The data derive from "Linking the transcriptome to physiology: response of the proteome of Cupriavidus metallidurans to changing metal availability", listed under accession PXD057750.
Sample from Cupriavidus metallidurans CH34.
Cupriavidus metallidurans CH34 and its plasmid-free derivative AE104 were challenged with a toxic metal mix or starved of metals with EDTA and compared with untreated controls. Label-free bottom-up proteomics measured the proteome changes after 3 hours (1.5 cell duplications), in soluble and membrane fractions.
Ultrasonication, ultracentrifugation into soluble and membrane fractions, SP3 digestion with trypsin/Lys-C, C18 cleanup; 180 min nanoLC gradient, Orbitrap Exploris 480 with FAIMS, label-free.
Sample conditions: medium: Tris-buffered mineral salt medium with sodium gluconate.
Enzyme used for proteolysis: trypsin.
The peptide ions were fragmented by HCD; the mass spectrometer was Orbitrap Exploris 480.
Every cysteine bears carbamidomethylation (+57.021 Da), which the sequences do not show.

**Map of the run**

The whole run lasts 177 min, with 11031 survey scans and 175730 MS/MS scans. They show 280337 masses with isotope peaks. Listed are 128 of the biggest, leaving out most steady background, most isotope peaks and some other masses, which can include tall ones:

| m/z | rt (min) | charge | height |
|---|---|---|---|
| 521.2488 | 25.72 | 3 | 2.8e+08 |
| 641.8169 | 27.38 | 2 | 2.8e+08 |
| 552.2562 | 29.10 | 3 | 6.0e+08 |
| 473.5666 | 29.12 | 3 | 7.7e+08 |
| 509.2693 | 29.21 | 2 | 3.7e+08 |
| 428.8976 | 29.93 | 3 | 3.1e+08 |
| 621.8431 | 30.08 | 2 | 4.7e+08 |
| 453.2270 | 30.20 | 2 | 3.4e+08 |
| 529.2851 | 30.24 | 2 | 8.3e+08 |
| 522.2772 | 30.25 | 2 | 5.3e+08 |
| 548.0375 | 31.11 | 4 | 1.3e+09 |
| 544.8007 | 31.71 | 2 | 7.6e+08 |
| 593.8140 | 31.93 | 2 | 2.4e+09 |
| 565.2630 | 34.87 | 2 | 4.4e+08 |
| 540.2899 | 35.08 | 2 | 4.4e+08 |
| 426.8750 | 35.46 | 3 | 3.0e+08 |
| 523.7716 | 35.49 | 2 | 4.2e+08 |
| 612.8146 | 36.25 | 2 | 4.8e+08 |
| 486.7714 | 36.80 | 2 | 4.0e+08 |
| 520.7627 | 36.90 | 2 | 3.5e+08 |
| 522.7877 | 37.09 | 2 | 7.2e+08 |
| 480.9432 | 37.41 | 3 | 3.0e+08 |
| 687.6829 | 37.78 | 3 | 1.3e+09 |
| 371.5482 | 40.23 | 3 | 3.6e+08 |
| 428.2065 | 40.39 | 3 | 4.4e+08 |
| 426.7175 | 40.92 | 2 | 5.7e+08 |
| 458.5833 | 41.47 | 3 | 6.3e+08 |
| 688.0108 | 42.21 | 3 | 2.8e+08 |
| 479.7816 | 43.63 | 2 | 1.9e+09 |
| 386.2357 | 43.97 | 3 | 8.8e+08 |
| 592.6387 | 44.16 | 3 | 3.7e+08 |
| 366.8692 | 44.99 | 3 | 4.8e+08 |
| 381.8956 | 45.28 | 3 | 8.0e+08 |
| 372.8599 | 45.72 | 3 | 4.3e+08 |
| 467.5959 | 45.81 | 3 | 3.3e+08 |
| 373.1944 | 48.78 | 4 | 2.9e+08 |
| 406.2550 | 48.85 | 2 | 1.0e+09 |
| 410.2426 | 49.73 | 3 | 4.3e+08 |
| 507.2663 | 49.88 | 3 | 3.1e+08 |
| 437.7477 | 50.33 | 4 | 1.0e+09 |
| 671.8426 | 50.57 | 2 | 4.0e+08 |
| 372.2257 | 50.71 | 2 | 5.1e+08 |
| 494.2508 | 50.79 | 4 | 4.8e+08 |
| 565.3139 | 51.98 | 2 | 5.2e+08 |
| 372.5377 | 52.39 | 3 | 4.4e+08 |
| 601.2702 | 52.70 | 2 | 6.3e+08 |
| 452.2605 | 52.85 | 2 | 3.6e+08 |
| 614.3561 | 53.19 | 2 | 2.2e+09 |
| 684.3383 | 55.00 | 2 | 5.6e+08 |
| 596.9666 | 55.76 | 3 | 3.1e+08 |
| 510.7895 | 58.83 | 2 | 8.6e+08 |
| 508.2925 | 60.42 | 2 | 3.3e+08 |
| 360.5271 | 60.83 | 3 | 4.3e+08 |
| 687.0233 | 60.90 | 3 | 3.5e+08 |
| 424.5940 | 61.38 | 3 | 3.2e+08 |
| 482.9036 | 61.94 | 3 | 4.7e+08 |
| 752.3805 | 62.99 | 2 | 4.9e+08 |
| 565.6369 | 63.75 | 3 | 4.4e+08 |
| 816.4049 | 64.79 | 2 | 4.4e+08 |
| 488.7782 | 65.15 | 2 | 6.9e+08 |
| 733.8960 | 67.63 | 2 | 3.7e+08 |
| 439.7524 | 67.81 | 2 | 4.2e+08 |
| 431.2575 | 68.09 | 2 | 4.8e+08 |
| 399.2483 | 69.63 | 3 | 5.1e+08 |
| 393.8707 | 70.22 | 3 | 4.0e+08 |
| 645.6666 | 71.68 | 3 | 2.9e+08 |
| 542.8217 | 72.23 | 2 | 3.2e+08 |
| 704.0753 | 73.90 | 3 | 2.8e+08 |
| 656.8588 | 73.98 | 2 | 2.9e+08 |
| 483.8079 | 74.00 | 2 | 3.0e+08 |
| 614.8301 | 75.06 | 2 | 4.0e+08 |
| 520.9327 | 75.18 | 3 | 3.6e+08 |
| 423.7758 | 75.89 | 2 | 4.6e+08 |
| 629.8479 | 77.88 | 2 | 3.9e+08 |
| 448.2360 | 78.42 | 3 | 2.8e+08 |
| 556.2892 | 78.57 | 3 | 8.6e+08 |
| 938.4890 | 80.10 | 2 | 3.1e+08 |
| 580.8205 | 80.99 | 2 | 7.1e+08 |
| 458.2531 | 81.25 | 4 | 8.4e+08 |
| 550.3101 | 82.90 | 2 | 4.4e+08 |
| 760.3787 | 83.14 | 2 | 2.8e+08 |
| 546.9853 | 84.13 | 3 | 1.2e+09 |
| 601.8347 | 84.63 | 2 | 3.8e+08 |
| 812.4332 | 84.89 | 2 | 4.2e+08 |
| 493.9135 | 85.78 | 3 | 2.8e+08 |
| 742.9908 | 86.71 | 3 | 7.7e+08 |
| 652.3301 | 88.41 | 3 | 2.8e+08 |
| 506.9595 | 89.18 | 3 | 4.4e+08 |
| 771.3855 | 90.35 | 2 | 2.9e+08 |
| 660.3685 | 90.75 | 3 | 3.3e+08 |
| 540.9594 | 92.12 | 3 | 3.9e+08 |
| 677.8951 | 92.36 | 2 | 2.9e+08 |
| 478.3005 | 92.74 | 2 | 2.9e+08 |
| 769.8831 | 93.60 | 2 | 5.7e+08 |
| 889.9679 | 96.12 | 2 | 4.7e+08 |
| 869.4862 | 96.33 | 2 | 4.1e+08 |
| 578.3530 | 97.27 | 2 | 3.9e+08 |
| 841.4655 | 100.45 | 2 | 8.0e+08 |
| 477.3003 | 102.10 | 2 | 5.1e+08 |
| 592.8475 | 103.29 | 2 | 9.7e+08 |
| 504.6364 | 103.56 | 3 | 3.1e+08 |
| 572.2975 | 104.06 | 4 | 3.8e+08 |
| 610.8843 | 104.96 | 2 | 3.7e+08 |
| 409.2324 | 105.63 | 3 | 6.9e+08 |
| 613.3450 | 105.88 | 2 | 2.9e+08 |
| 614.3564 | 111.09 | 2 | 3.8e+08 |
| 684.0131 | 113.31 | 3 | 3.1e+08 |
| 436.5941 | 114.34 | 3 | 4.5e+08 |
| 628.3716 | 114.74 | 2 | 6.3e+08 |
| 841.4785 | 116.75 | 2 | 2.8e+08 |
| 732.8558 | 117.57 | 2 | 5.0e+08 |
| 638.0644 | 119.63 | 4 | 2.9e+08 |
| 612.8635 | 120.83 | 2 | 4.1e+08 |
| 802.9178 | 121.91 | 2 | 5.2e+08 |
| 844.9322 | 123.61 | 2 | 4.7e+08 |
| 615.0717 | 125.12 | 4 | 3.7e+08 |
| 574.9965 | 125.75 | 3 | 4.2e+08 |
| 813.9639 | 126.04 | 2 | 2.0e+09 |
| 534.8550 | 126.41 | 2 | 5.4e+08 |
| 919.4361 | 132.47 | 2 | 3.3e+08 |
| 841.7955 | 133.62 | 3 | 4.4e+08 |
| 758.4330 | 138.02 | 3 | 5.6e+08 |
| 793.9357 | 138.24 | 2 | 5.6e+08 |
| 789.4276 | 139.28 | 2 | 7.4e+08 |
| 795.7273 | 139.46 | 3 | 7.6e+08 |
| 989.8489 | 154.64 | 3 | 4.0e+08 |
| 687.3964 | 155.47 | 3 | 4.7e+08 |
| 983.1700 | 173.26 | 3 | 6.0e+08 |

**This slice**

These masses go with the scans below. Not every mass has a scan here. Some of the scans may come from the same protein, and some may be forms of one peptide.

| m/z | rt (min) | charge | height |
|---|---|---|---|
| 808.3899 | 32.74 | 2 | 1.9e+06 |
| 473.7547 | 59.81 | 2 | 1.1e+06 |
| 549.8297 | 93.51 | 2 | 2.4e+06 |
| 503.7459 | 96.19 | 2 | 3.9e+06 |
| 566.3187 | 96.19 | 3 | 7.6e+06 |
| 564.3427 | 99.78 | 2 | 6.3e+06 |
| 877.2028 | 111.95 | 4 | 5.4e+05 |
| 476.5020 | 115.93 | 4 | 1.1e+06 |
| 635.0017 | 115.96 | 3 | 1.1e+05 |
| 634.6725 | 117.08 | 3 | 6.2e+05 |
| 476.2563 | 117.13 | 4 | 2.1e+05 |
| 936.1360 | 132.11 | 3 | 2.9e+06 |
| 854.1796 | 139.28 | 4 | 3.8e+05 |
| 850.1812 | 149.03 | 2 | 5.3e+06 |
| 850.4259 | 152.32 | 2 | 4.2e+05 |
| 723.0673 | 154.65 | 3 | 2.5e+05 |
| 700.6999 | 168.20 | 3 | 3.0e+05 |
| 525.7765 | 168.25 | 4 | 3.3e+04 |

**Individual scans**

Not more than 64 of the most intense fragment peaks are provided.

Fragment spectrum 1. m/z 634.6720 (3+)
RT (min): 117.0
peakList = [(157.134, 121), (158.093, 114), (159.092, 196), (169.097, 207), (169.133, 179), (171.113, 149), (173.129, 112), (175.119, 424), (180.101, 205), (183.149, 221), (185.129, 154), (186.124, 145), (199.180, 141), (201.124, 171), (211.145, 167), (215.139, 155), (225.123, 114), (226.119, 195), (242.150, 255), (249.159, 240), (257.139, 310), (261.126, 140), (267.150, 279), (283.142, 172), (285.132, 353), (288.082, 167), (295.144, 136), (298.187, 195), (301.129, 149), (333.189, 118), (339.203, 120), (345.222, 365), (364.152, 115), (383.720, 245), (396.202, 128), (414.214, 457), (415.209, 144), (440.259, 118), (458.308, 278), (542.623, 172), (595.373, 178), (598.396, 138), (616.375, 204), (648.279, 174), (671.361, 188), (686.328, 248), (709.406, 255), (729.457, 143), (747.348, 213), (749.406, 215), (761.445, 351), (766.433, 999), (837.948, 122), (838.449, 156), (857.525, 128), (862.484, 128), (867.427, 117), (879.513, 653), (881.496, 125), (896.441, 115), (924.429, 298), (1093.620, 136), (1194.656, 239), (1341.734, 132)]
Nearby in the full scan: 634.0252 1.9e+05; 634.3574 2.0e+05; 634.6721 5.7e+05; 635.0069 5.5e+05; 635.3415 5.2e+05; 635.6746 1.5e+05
ID: LYHFFTDVIGNHLGLR
Estimated probability: 99%
Labelled peaks: 175.12 y1, 345.22 y3, 458.31 y4, 595.37 y5, 298.19 y5++, 709.41 y6, 766.43 y7, 383.72 y7++, 879.51 y8, 440.26 y8++, 1093.62 y10, 1194.66 y11, 1341.73 y12, 671.36 y12++, 542.62 y14+++, 414.21 b3, 924.43 b7, 158.09 y1-NH3, 749.41 y7-NH3, 862.48 y8-NH3, 396.20 b3-H2O, 249.16 a2, 171.11 internal-IG, 257.14 internal-HF-CO, 267.15 internal-FF-CO, 285.13 internal-HF, 295.14 internal-FF, 301.13 internal-YH, 364.15 internal-FTD

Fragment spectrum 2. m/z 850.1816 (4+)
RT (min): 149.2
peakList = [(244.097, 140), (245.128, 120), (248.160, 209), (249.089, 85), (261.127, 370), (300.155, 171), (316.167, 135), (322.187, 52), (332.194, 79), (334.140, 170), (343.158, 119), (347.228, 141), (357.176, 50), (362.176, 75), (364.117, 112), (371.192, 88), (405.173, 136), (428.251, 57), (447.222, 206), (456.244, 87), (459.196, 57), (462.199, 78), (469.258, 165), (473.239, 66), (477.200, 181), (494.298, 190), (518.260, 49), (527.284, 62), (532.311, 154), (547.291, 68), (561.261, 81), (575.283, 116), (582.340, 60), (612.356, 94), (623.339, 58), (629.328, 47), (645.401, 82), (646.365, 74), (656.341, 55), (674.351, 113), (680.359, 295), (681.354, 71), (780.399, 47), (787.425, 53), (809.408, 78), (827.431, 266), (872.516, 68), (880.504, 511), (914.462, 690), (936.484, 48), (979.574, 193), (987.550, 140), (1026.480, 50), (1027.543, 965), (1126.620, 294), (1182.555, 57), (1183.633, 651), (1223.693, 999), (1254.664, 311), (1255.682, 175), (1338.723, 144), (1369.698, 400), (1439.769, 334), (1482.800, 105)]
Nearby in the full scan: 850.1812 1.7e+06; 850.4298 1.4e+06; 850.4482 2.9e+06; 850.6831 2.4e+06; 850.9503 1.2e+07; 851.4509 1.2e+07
ID: MAILYGGSVKPDNAAELFSMSDIDGGLIGGASLK
Estimated probability: 60%
Labelled peaks: 347.23 y3, 532.31 y6, 645.40 y7, 872.52 y10, 987.55 y11, 316.17 b3, 809.41 b16++, 428.25 y10-NH3++
Probable second peptide in the scan: FALDAGVLSFGEFVTK, 2+, precursor 850.95. Ions: 248.16 y2, 447.22 b4, 494.30 y4, 518.26 b5, 575.28 b6, 623.34 y5, 674.35 b7, 827.43 y7, 914.46 y8, 1027.54 y9, 1126.62 y10, 1183.63 y11, 1369.70 y13

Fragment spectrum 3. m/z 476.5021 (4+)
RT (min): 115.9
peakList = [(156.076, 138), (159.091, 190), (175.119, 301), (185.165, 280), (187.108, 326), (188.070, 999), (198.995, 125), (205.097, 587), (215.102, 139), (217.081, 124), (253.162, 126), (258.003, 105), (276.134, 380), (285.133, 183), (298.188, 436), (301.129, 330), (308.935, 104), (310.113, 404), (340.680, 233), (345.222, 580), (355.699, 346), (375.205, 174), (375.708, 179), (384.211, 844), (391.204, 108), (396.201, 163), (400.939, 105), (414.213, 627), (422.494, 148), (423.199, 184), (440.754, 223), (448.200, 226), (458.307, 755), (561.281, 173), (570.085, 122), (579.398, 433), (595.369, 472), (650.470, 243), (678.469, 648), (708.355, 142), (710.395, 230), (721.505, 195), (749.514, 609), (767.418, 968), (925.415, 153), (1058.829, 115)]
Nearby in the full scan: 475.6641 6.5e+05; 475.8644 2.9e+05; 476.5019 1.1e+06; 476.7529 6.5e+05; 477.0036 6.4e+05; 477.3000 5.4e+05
Compared with scan 1, the neutral mass is about 0.99 Da heavier. Shared peaks include that scan's b3, y1, y3, y4, y5 and y5++. Moved by the same mass, divided by the ion's charge: that scan's y6 to 710.40, y7 to 767.42, y7++ to 384.21, y8++ to 440.75.
ID: LYHFFTDVIGN(deam)HLGLR
Estimated probability: 99%
Labelled peaks: 175.12 y1, 345.22 y3, 458.31 y4, 595.37 y5, 298.19 y5++, 710.40 y6, 355.70 y6++, 767.42 y7, 384.21 y7++, 440.75 y8++, 414.21 b3, 561.28 b4, 708.36 b5, 396.20 b3-H2O, 187.11 internal-DV-CO, 215.10 internal-DV, 217.08 internal-TD, 285.13 internal-HF, 301.13 internal-YH, 310.11 internal-GN(deam)H, 423.20 internal-IGN(deam)H, 448.20 internal-YHF

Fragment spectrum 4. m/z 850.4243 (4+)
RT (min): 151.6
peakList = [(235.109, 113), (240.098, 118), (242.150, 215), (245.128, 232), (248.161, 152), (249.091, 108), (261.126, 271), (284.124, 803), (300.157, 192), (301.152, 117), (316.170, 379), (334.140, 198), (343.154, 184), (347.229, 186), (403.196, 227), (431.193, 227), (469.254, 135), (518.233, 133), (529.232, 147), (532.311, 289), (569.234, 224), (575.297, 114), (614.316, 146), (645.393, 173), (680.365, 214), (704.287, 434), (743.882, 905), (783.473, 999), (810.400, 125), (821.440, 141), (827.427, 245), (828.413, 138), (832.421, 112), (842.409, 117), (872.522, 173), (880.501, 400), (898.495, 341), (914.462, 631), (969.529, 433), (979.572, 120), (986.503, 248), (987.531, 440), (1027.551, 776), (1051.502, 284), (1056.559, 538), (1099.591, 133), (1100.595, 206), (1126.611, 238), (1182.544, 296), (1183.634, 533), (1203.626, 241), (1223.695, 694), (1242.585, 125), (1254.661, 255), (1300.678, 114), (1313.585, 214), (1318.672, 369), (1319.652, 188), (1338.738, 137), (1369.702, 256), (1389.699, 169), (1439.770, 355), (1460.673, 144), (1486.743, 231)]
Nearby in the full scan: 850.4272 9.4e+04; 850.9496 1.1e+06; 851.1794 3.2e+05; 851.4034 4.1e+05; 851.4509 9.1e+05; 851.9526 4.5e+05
ID: MAILYGGSVKPDN(deam)AAELFSMSDIDGGLIGGASLK
Estimated probability: 55%
Labelled peaks: 347.23 y3, 532.31 y6, 645.39 y7, 872.52 y10, 316.17 b3, 969.53 y11-H2O, 1099.59 b11-H2O

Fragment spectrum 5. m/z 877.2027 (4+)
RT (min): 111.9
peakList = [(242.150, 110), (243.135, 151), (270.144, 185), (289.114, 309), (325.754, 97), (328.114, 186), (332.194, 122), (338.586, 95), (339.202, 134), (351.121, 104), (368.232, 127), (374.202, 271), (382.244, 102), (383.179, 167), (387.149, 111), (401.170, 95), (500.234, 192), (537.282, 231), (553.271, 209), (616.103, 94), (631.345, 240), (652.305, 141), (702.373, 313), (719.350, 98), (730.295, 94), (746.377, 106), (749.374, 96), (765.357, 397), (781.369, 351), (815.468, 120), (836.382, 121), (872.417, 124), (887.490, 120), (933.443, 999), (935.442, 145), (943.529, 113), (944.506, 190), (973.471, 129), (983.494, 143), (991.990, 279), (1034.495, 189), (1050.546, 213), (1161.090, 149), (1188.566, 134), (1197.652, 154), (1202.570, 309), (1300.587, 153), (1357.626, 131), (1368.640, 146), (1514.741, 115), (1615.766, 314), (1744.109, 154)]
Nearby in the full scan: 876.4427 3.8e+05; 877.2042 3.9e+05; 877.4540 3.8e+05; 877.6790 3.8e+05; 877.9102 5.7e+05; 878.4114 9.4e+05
ID: GIDDVLADTTIAPGALPAAKPSTQPATPAPDSYQR
Estimated probability: 90%
Labelled peaks: 553.27 y4, 765.36 y6, 383.18 y6++, 836.38 y7, 933.44 y8, 1034.50 y9, 1202.57 y11, 1615.77 y15, 991.99 y19++, 1161.09 y23++, 401.17 b4, 500.23 b5, 983.49 y19-NH3++, 781.37 b8-H2O, 242.15 internal-GAL, 270.14 internal-PAT, 339.20 internal-IAPG

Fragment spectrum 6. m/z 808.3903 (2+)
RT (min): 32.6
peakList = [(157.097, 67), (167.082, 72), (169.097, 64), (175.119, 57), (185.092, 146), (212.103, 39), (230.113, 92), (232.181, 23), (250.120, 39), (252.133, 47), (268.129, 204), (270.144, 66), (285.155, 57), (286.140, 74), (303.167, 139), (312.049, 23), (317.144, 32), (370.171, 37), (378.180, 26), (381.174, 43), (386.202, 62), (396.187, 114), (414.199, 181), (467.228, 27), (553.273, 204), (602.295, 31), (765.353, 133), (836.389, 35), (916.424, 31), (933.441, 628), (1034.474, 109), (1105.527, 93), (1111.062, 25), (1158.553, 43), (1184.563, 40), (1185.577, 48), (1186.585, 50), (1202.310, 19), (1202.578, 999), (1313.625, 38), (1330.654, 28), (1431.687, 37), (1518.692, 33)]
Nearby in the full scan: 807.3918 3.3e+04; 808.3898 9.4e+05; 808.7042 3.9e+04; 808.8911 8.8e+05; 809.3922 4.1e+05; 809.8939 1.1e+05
Relative to scan 5, this peptide measures about 1890.02 Da lighter. The peaks in common include scan 5's y4, y6, y7, y8 and y11.
ID: PSTQPATPAPDSYQR
Estimated probability: 99%
Labelled peaks: 175.12 y1, 553.27 y4, 765.35 y6, 836.39 y7, 933.44 y8, 467.23 y8++, 1105.53 y10, 1202.58 y11, 1431.69 y13, 185.09 b2, 286.14 b3, 414.20 b4, 916.42 y8-NH3, 1184.56 y11-H2O, 167.08 b2-H2O, 268.13 b3-H2O, 396.19 b4-H2O, 157.10 a2, 386.20 a4, 169.10 internal-PA, 212.10 internal-TQ-H2O, 230.11 internal-TQ, 252.13 internal-PAT-H2O, 270.14 internal-PAT, 317.14 internal-STQ, 381.17 internal-PAPD, 1185.58 y11-H2O isotope, 1186.59 y11-H2O 2nd isotope

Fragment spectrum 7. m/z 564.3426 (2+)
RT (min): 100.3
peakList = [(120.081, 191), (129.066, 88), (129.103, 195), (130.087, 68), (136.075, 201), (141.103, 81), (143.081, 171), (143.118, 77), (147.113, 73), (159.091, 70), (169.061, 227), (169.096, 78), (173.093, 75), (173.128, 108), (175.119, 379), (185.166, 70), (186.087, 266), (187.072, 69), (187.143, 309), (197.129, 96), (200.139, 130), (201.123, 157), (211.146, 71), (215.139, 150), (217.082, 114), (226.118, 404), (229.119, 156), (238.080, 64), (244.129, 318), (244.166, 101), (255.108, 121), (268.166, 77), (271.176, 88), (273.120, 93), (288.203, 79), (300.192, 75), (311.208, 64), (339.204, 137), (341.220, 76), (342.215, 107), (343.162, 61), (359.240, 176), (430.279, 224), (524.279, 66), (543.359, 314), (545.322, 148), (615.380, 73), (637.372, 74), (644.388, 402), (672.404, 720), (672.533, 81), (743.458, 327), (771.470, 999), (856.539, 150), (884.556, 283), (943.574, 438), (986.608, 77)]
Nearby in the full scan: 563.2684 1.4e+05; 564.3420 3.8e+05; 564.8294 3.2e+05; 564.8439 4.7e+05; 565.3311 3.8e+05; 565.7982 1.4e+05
ID: AATLVELAALR
Estimated probability: 99%
Labelled peaks: 175.12 y1, 288.20 y2, 359.24 y3, 430.28 y4, 543.36 y5, 672.40 y6, 771.47 y7, 884.56 y8, 143.08 b2, 244.13 b3, 271.18 y2-NH3, 342.22 y3-NH3, 226.12 b3-H2O, 339.20 b4-H2O, 173.09 internal-AT, 187.14 internal-TL-CO, 197.13 internal-TL-H2O, 201.12 internal-VE-CO, 215.14 internal-TL, 229.12 internal-VE

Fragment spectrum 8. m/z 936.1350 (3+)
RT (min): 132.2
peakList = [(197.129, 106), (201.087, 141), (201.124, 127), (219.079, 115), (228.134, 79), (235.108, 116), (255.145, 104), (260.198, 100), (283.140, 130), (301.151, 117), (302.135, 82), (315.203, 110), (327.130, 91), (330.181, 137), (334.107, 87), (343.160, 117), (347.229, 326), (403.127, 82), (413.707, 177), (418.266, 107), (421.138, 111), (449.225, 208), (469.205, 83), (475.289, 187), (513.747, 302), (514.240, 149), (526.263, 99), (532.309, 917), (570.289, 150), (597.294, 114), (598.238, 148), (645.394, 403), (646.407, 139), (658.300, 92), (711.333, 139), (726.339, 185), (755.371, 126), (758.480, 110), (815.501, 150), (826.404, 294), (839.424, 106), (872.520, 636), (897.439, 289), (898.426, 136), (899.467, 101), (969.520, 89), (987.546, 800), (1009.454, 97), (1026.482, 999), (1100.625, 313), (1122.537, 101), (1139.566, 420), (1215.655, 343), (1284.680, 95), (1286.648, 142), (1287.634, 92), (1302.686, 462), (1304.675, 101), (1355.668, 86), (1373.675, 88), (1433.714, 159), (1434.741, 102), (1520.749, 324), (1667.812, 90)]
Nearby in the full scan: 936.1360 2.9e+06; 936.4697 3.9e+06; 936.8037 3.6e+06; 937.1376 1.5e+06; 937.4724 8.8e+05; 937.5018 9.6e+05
ID: GGSVKPDNAAELFSMSDIDGGLIGGASLK
Estimated probability: 99%
Labelled peaks: 260.20 y2, 347.23 y3, 418.27 y4, 475.29 y5, 532.31 y6, 645.39 y7, 758.48 y8, 815.50 y9, 872.52 y10, 987.55 y11, 1100.63 y12, 1215.66 y13, 1302.69 y14, 1433.71 y15, 1520.75 y16, 1667.81 y17, 301.15 b4, 755.37 b8, 826.40 b9, 413.71 b9++, 897.44 b10, 449.23 b10++, 1026.48 b11, 513.75 b11++, 1139.57 b12, 570.29 b12++, 1286.65 b13, 1373.68 b14, 201.12 y4-NH3++, 1284.68 y14-H2O, 283.14 b4-H2O, 255.15 b6-NH3++, 1009.45 b11-NH3, 1122.54 b12-NH3, 1355.67 b14-H2O, 201.09 internal-AE, 219.08 internal-SM, 228.13 internal-GGL, 235.11 internal-FS, 315.20 internal-SVK, 327.13 internal-PDN, 334.11 internal-MSD, 343.16 internal-IDGG, 421.14 internal-SMSD, 469.21 internal-PDNAA

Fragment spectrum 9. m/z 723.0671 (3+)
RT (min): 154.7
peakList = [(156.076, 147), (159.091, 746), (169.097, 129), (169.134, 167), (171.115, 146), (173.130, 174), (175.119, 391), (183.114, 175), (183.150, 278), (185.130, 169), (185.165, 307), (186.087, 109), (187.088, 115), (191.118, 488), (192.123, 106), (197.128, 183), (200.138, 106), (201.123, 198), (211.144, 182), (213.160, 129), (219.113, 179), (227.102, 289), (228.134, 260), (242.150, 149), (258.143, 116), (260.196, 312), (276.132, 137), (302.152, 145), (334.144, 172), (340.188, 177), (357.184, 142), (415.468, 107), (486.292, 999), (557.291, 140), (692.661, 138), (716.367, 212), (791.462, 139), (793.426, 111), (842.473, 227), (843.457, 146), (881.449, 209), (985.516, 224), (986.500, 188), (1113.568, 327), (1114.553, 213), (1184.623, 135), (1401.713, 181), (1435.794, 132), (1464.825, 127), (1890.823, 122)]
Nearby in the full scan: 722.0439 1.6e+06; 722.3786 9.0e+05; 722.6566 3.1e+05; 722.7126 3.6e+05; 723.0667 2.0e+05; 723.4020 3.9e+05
ID: AFDAVRPVEQVLGWIPELK
Estimated probability: 90%
Labelled peaks: 260.20 y2, 486.29 y4, 842.47 y7, 219.11 b2, 334.14 b3, 985.52 b9, 1113.57 b10, 557.29 b10++, 191.12 a2, 340.19 internal-IPE, 159.09 immonium W, 192.12 a2 isotope

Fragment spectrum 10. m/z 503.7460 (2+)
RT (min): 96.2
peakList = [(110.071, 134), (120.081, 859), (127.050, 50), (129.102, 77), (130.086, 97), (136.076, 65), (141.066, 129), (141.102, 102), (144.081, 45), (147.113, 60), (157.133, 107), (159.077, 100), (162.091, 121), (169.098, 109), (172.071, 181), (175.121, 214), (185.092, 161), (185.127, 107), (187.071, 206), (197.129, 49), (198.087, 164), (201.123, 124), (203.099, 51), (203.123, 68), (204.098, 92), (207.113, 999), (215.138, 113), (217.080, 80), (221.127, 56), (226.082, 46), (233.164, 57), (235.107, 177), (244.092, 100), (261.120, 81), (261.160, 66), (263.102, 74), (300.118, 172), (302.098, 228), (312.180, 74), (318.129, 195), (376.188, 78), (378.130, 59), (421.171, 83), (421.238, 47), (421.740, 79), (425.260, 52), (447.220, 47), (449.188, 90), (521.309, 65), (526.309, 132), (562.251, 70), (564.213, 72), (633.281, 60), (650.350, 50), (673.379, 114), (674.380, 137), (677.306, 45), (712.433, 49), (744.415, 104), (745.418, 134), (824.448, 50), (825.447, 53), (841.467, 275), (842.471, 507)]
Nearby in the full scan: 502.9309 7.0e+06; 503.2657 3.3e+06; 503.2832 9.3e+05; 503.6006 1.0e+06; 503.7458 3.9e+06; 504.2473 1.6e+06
ID: ADDFLAIGNA
Estimated probability: 85%
Labelled peaks: 204.10 y2, 261.12 y3, 187.07 b2, 302.10 b3, 562.25 b5, 633.28 b6, 244.09 y3-NH3, 159.08 a2, 376.19 internal-DFL, 378.13 internal-DDF, 447.22 internal-DFLA, 120.08 immonium F
Probable second peptide in the scan: SFTTDIPAFTLHR, 3+, precursor 502.60. Ions: 175.12 y1, 235.11 b2, 425.26 y3, 526.31 y4, 673.38 y5, 744.42 y6, 841.47 y7

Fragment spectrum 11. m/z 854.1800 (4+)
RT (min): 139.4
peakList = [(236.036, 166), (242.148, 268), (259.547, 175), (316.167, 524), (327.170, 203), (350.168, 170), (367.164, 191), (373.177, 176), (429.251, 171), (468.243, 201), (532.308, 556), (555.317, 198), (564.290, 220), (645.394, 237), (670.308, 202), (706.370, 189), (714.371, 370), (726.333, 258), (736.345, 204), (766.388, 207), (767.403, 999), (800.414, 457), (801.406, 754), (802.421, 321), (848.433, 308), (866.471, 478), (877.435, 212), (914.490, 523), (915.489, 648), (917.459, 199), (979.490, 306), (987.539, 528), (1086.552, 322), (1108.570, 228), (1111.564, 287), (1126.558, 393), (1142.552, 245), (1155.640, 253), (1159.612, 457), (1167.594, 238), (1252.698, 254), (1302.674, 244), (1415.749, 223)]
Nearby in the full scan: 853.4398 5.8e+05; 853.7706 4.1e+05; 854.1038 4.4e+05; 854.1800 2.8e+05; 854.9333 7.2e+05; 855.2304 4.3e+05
Compared with scan 8, the neutral mass is about 607.31 Da heavier. Shared peaks include that scan's y6, y7, y11 and y14.
ID: MAILYGGSVKPDNAAELFSM(ox)SDIDGGLIGGASLK
Estimated probability: 60%
Labelled peaks: 532.31 y6, 645.39 y7, 987.54 y11, 1302.67 y14, 316.17 b3, 429.25 b4, 706.37 b7

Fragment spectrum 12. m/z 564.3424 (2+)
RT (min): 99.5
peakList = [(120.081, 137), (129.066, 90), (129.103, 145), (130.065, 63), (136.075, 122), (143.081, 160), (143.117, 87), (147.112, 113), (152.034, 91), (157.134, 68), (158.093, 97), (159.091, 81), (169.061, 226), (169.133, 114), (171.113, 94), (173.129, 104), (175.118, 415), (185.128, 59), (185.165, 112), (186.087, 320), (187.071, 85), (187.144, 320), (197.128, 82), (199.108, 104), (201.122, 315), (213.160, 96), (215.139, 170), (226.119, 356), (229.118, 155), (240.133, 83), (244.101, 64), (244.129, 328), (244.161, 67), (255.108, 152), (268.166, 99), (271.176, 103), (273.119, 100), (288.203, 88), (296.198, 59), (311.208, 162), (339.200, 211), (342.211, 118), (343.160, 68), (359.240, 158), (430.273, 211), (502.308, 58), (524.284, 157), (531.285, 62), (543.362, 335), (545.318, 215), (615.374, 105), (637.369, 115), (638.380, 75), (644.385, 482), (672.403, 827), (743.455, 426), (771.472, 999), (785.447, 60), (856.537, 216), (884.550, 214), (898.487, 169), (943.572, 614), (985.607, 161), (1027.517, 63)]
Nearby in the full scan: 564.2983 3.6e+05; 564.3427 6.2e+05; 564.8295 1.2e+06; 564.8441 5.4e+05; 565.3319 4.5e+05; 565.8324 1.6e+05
The same precursor as scan 7. Recurring here: that scan's y1, y2, y3, y4, y5, y6, y7 and y8.
ID: AATLVELAALR
Estimated probability: 99%
Labelled peaks: 175.12 y1, 288.20 y2, 359.24 y3, 430.27 y4, 543.36 y5, 672.40 y6, 771.47 y7, 884.55 y8, 985.61 y9, 143.08 b2, 244.13 b3, 158.09 y1-NH3, 271.18 y2-NH3, 342.21 y3-NH3, 226.12 b3-H2O, 339.20 b4-H2O, 157.13 internal-LA-CO, 185.13 internal-LA, 185.17 internal-LV-CO, 187.14 internal-TL-CO, 197.13 internal-TL-H2O, 201.12 internal-VE-CO, 213.16 internal-LV, 215.14 internal-TL, 229.12 internal-VE
Probable second peptide in the scan: GQSLVVWAIR, 2+, precursor 564.83. Ions: 186.09 b2, 273.12 b3, 545.32 y4, 644.39 y5, 743.46 y6, 856.54 y7, 943.57 y8

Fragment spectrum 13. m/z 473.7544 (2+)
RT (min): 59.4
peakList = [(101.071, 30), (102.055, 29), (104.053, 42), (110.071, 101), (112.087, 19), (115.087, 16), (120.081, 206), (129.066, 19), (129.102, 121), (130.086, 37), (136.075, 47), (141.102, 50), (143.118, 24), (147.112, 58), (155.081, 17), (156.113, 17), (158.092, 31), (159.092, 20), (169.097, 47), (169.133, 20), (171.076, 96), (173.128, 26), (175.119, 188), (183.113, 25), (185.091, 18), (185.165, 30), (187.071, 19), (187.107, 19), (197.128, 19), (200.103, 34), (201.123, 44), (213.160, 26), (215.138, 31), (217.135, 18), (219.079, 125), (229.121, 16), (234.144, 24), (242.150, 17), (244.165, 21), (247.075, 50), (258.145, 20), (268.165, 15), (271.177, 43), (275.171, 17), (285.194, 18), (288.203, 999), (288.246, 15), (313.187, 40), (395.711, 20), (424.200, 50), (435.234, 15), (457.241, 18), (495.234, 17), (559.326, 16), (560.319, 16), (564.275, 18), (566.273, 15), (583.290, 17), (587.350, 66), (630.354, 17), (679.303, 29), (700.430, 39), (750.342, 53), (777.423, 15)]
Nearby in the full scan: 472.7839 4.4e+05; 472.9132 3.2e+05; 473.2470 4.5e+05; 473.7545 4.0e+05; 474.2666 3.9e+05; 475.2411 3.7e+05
ID: DMLGAALQK
Estimated probability: 90%
Labelled peaks: 147.11 y1, 275.17 y2, 587.35 y6, 700.43 y7, 247.08 b2, 129.10 y1-H2O, 130.09 y1-NH3, 258.15 y2-NH3, 219.08 a2, 101.07 immonium Q, 104.05 immonium M

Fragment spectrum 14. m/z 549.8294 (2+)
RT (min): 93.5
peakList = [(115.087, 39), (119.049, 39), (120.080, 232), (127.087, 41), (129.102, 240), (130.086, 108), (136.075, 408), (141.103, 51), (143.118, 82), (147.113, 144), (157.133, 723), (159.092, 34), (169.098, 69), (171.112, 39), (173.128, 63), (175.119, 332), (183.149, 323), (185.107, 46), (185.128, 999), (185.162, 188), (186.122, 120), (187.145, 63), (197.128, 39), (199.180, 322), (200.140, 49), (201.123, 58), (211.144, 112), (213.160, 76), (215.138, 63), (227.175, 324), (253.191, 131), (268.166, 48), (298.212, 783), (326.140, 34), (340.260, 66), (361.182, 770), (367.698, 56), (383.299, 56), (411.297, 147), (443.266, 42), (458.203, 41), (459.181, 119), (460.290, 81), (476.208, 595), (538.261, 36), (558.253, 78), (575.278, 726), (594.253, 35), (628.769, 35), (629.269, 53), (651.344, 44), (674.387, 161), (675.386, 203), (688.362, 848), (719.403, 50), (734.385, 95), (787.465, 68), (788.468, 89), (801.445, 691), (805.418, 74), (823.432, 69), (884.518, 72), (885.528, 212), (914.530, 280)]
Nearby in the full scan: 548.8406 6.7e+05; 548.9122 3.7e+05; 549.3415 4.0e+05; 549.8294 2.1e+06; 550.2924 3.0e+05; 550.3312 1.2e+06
ID: ALLLIVN(deam)GER
Estimated probability: 99%
Labelled peaks: 175.12 y1, 361.18 y3, 476.21 y4, 575.28 y5, 688.36 y6, 801.45 y7, 914.53 y8, 185.13 b2, 298.21 b3, 411.30 b4, 458.20 y4-H2O, 459.18 y4-NH3, 558.25 y5-NH3, 157.13 a2, 383.30 a4, 199.18 internal-LL-CO, 213.16 internal-IV, 227.18 internal-LL, 340.26 internal-LLL

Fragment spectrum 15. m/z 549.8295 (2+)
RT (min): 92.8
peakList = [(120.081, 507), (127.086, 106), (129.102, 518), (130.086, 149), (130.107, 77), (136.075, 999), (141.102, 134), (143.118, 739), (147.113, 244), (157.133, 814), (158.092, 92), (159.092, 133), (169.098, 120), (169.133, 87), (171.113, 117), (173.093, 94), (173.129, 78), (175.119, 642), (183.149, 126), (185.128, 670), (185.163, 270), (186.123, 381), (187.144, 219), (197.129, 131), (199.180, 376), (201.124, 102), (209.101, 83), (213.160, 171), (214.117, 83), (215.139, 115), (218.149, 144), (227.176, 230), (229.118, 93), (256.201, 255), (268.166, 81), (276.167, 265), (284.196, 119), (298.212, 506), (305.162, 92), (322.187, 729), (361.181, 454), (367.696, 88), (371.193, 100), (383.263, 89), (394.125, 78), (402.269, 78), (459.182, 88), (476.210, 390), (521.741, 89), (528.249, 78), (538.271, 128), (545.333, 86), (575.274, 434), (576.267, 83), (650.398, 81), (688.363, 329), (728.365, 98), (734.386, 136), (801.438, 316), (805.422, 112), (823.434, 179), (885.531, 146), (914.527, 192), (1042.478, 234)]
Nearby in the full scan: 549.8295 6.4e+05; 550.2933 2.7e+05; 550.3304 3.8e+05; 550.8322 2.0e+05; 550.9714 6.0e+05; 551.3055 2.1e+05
The same precursor as scan 14. The peaks in common include that scan's b3, y1, y3, y4, y5, y6, y7 and y8.
ID: ALLLIVN(deam)GER
Estimated probability: 99%
Labelled peaks: 175.12 y1, 361.18 y3, 476.21 y4, 575.27 y5, 688.36 y6, 801.44 y7, 914.53 y8, 185.13 b2, 298.21 b3, 158.09 y1-NH3, 459.18 y4-NH3, 157.13 a2

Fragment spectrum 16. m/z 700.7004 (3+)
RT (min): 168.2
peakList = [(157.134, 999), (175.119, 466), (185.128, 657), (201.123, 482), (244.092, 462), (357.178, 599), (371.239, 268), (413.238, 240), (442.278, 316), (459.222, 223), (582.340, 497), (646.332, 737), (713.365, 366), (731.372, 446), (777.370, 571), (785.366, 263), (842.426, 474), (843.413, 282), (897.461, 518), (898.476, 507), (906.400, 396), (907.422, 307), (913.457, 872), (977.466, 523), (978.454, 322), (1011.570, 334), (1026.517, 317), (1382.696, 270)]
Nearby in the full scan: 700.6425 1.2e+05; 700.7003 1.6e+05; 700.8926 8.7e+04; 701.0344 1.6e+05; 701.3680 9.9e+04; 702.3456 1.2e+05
ID: AIIDQLDQLLAEMGM(ox)APVR
Estimated probability: 99%
Labelled peaks: 175.12 y1, 371.24 y3, 442.28 y4, 646.33 y6, 777.37 y7, 906.40 y8, 977.47 y9, 185.13 b2, 413.24 b4, 897.46 b8, 913.46 y9-CH4SO, 157.13 a2, 244.09 internal-DQ, 357.18 internal-IDQ

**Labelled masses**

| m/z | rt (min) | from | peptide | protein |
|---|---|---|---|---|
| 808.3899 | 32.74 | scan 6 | PSTQPATPAPDSYQR | Proline-rich protein (Q1LN17) |
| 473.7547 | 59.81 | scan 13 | DMLGAALQK | Proline-rich protein (Q1LN17) |
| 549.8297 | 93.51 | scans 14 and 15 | ALLLIVN(deam)GER | Proline-rich protein (Q1LN17) |
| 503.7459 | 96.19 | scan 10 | ADDFLAIGNA | cbbJ2 |
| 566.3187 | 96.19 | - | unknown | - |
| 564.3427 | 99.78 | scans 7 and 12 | AATLVELAALR | Proline-rich protein (Q1LN17) |
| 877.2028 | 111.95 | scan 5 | GIDDVLADTTIAPGALPAAKPSTQPATPAPDSYQR | Proline-rich protein (Q1LN17) |
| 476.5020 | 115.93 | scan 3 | LYHFFTDVIGN(deam)HLGLR | Proline-rich protein (Q1LN17) |
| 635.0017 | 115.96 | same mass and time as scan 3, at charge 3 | LYHFFTDVIGN(deam)HLGLR | Proline-rich protein (Q1LN17) |
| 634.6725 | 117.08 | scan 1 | LYHFFTDVIGNHLGLR | Proline-rich protein (Q1LN17) |
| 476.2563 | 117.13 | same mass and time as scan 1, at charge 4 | LYHFFTDVIGNHLGLR | Proline-rich protein (Q1LN17) |
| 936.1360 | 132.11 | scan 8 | GGSVKPDNAAELFSMSDIDGGLIGGASLK | cbbJ2 |
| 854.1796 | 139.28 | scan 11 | MAILYGGSVKPDNAAELFSM(ox)SDIDGGLIGGASLK (uncertain) | cbbJ2, if the peptide is right |
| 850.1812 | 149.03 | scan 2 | MAILYGGSVKPDNAAELFSMSDIDGGLIGGASLK (uncertain) | cbbJ2, if the peptide is right |
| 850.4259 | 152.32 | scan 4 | MAILYGGSVKPDN(deam)AAELFSMSDIDGGLIGGASLK (uncertain) | cbbJ2, if the peptide is right |
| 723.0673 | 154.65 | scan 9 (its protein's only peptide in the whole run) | AFDAVRPVEQVLGWIPELK | D-lactate dehydrogenase (Cytochrome), FAD-binding domain protein (Q1LBI5) (rests on one peptide) |
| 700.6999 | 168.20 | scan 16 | AIIDQLDQLLAEMGM(ox)APVR | Proline-rich protein (Q1LN17) |
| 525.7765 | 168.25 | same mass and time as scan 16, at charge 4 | AIIDQLDQLLAEMGM(ox)APVR | Proline-rich protein (Q1LN17) |

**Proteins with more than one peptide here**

- Scans 1, 3, 5, 6, 7, 12, 13, 14, 15 and 16: 7 peptides of Proline-rich protein (Rmet_1576, Q1LN17). These scans cover residues 29-38, 120-170, 181-200 and 209-227 of its 227 residues.
- Scans 8 and 10: 2 peptides of Triosephosphate isomerase (cbbJ2, Q1LPW5). These scans cover residues 207-245 of its 245 residues. Scans 2, 4 and 11 may belong here too.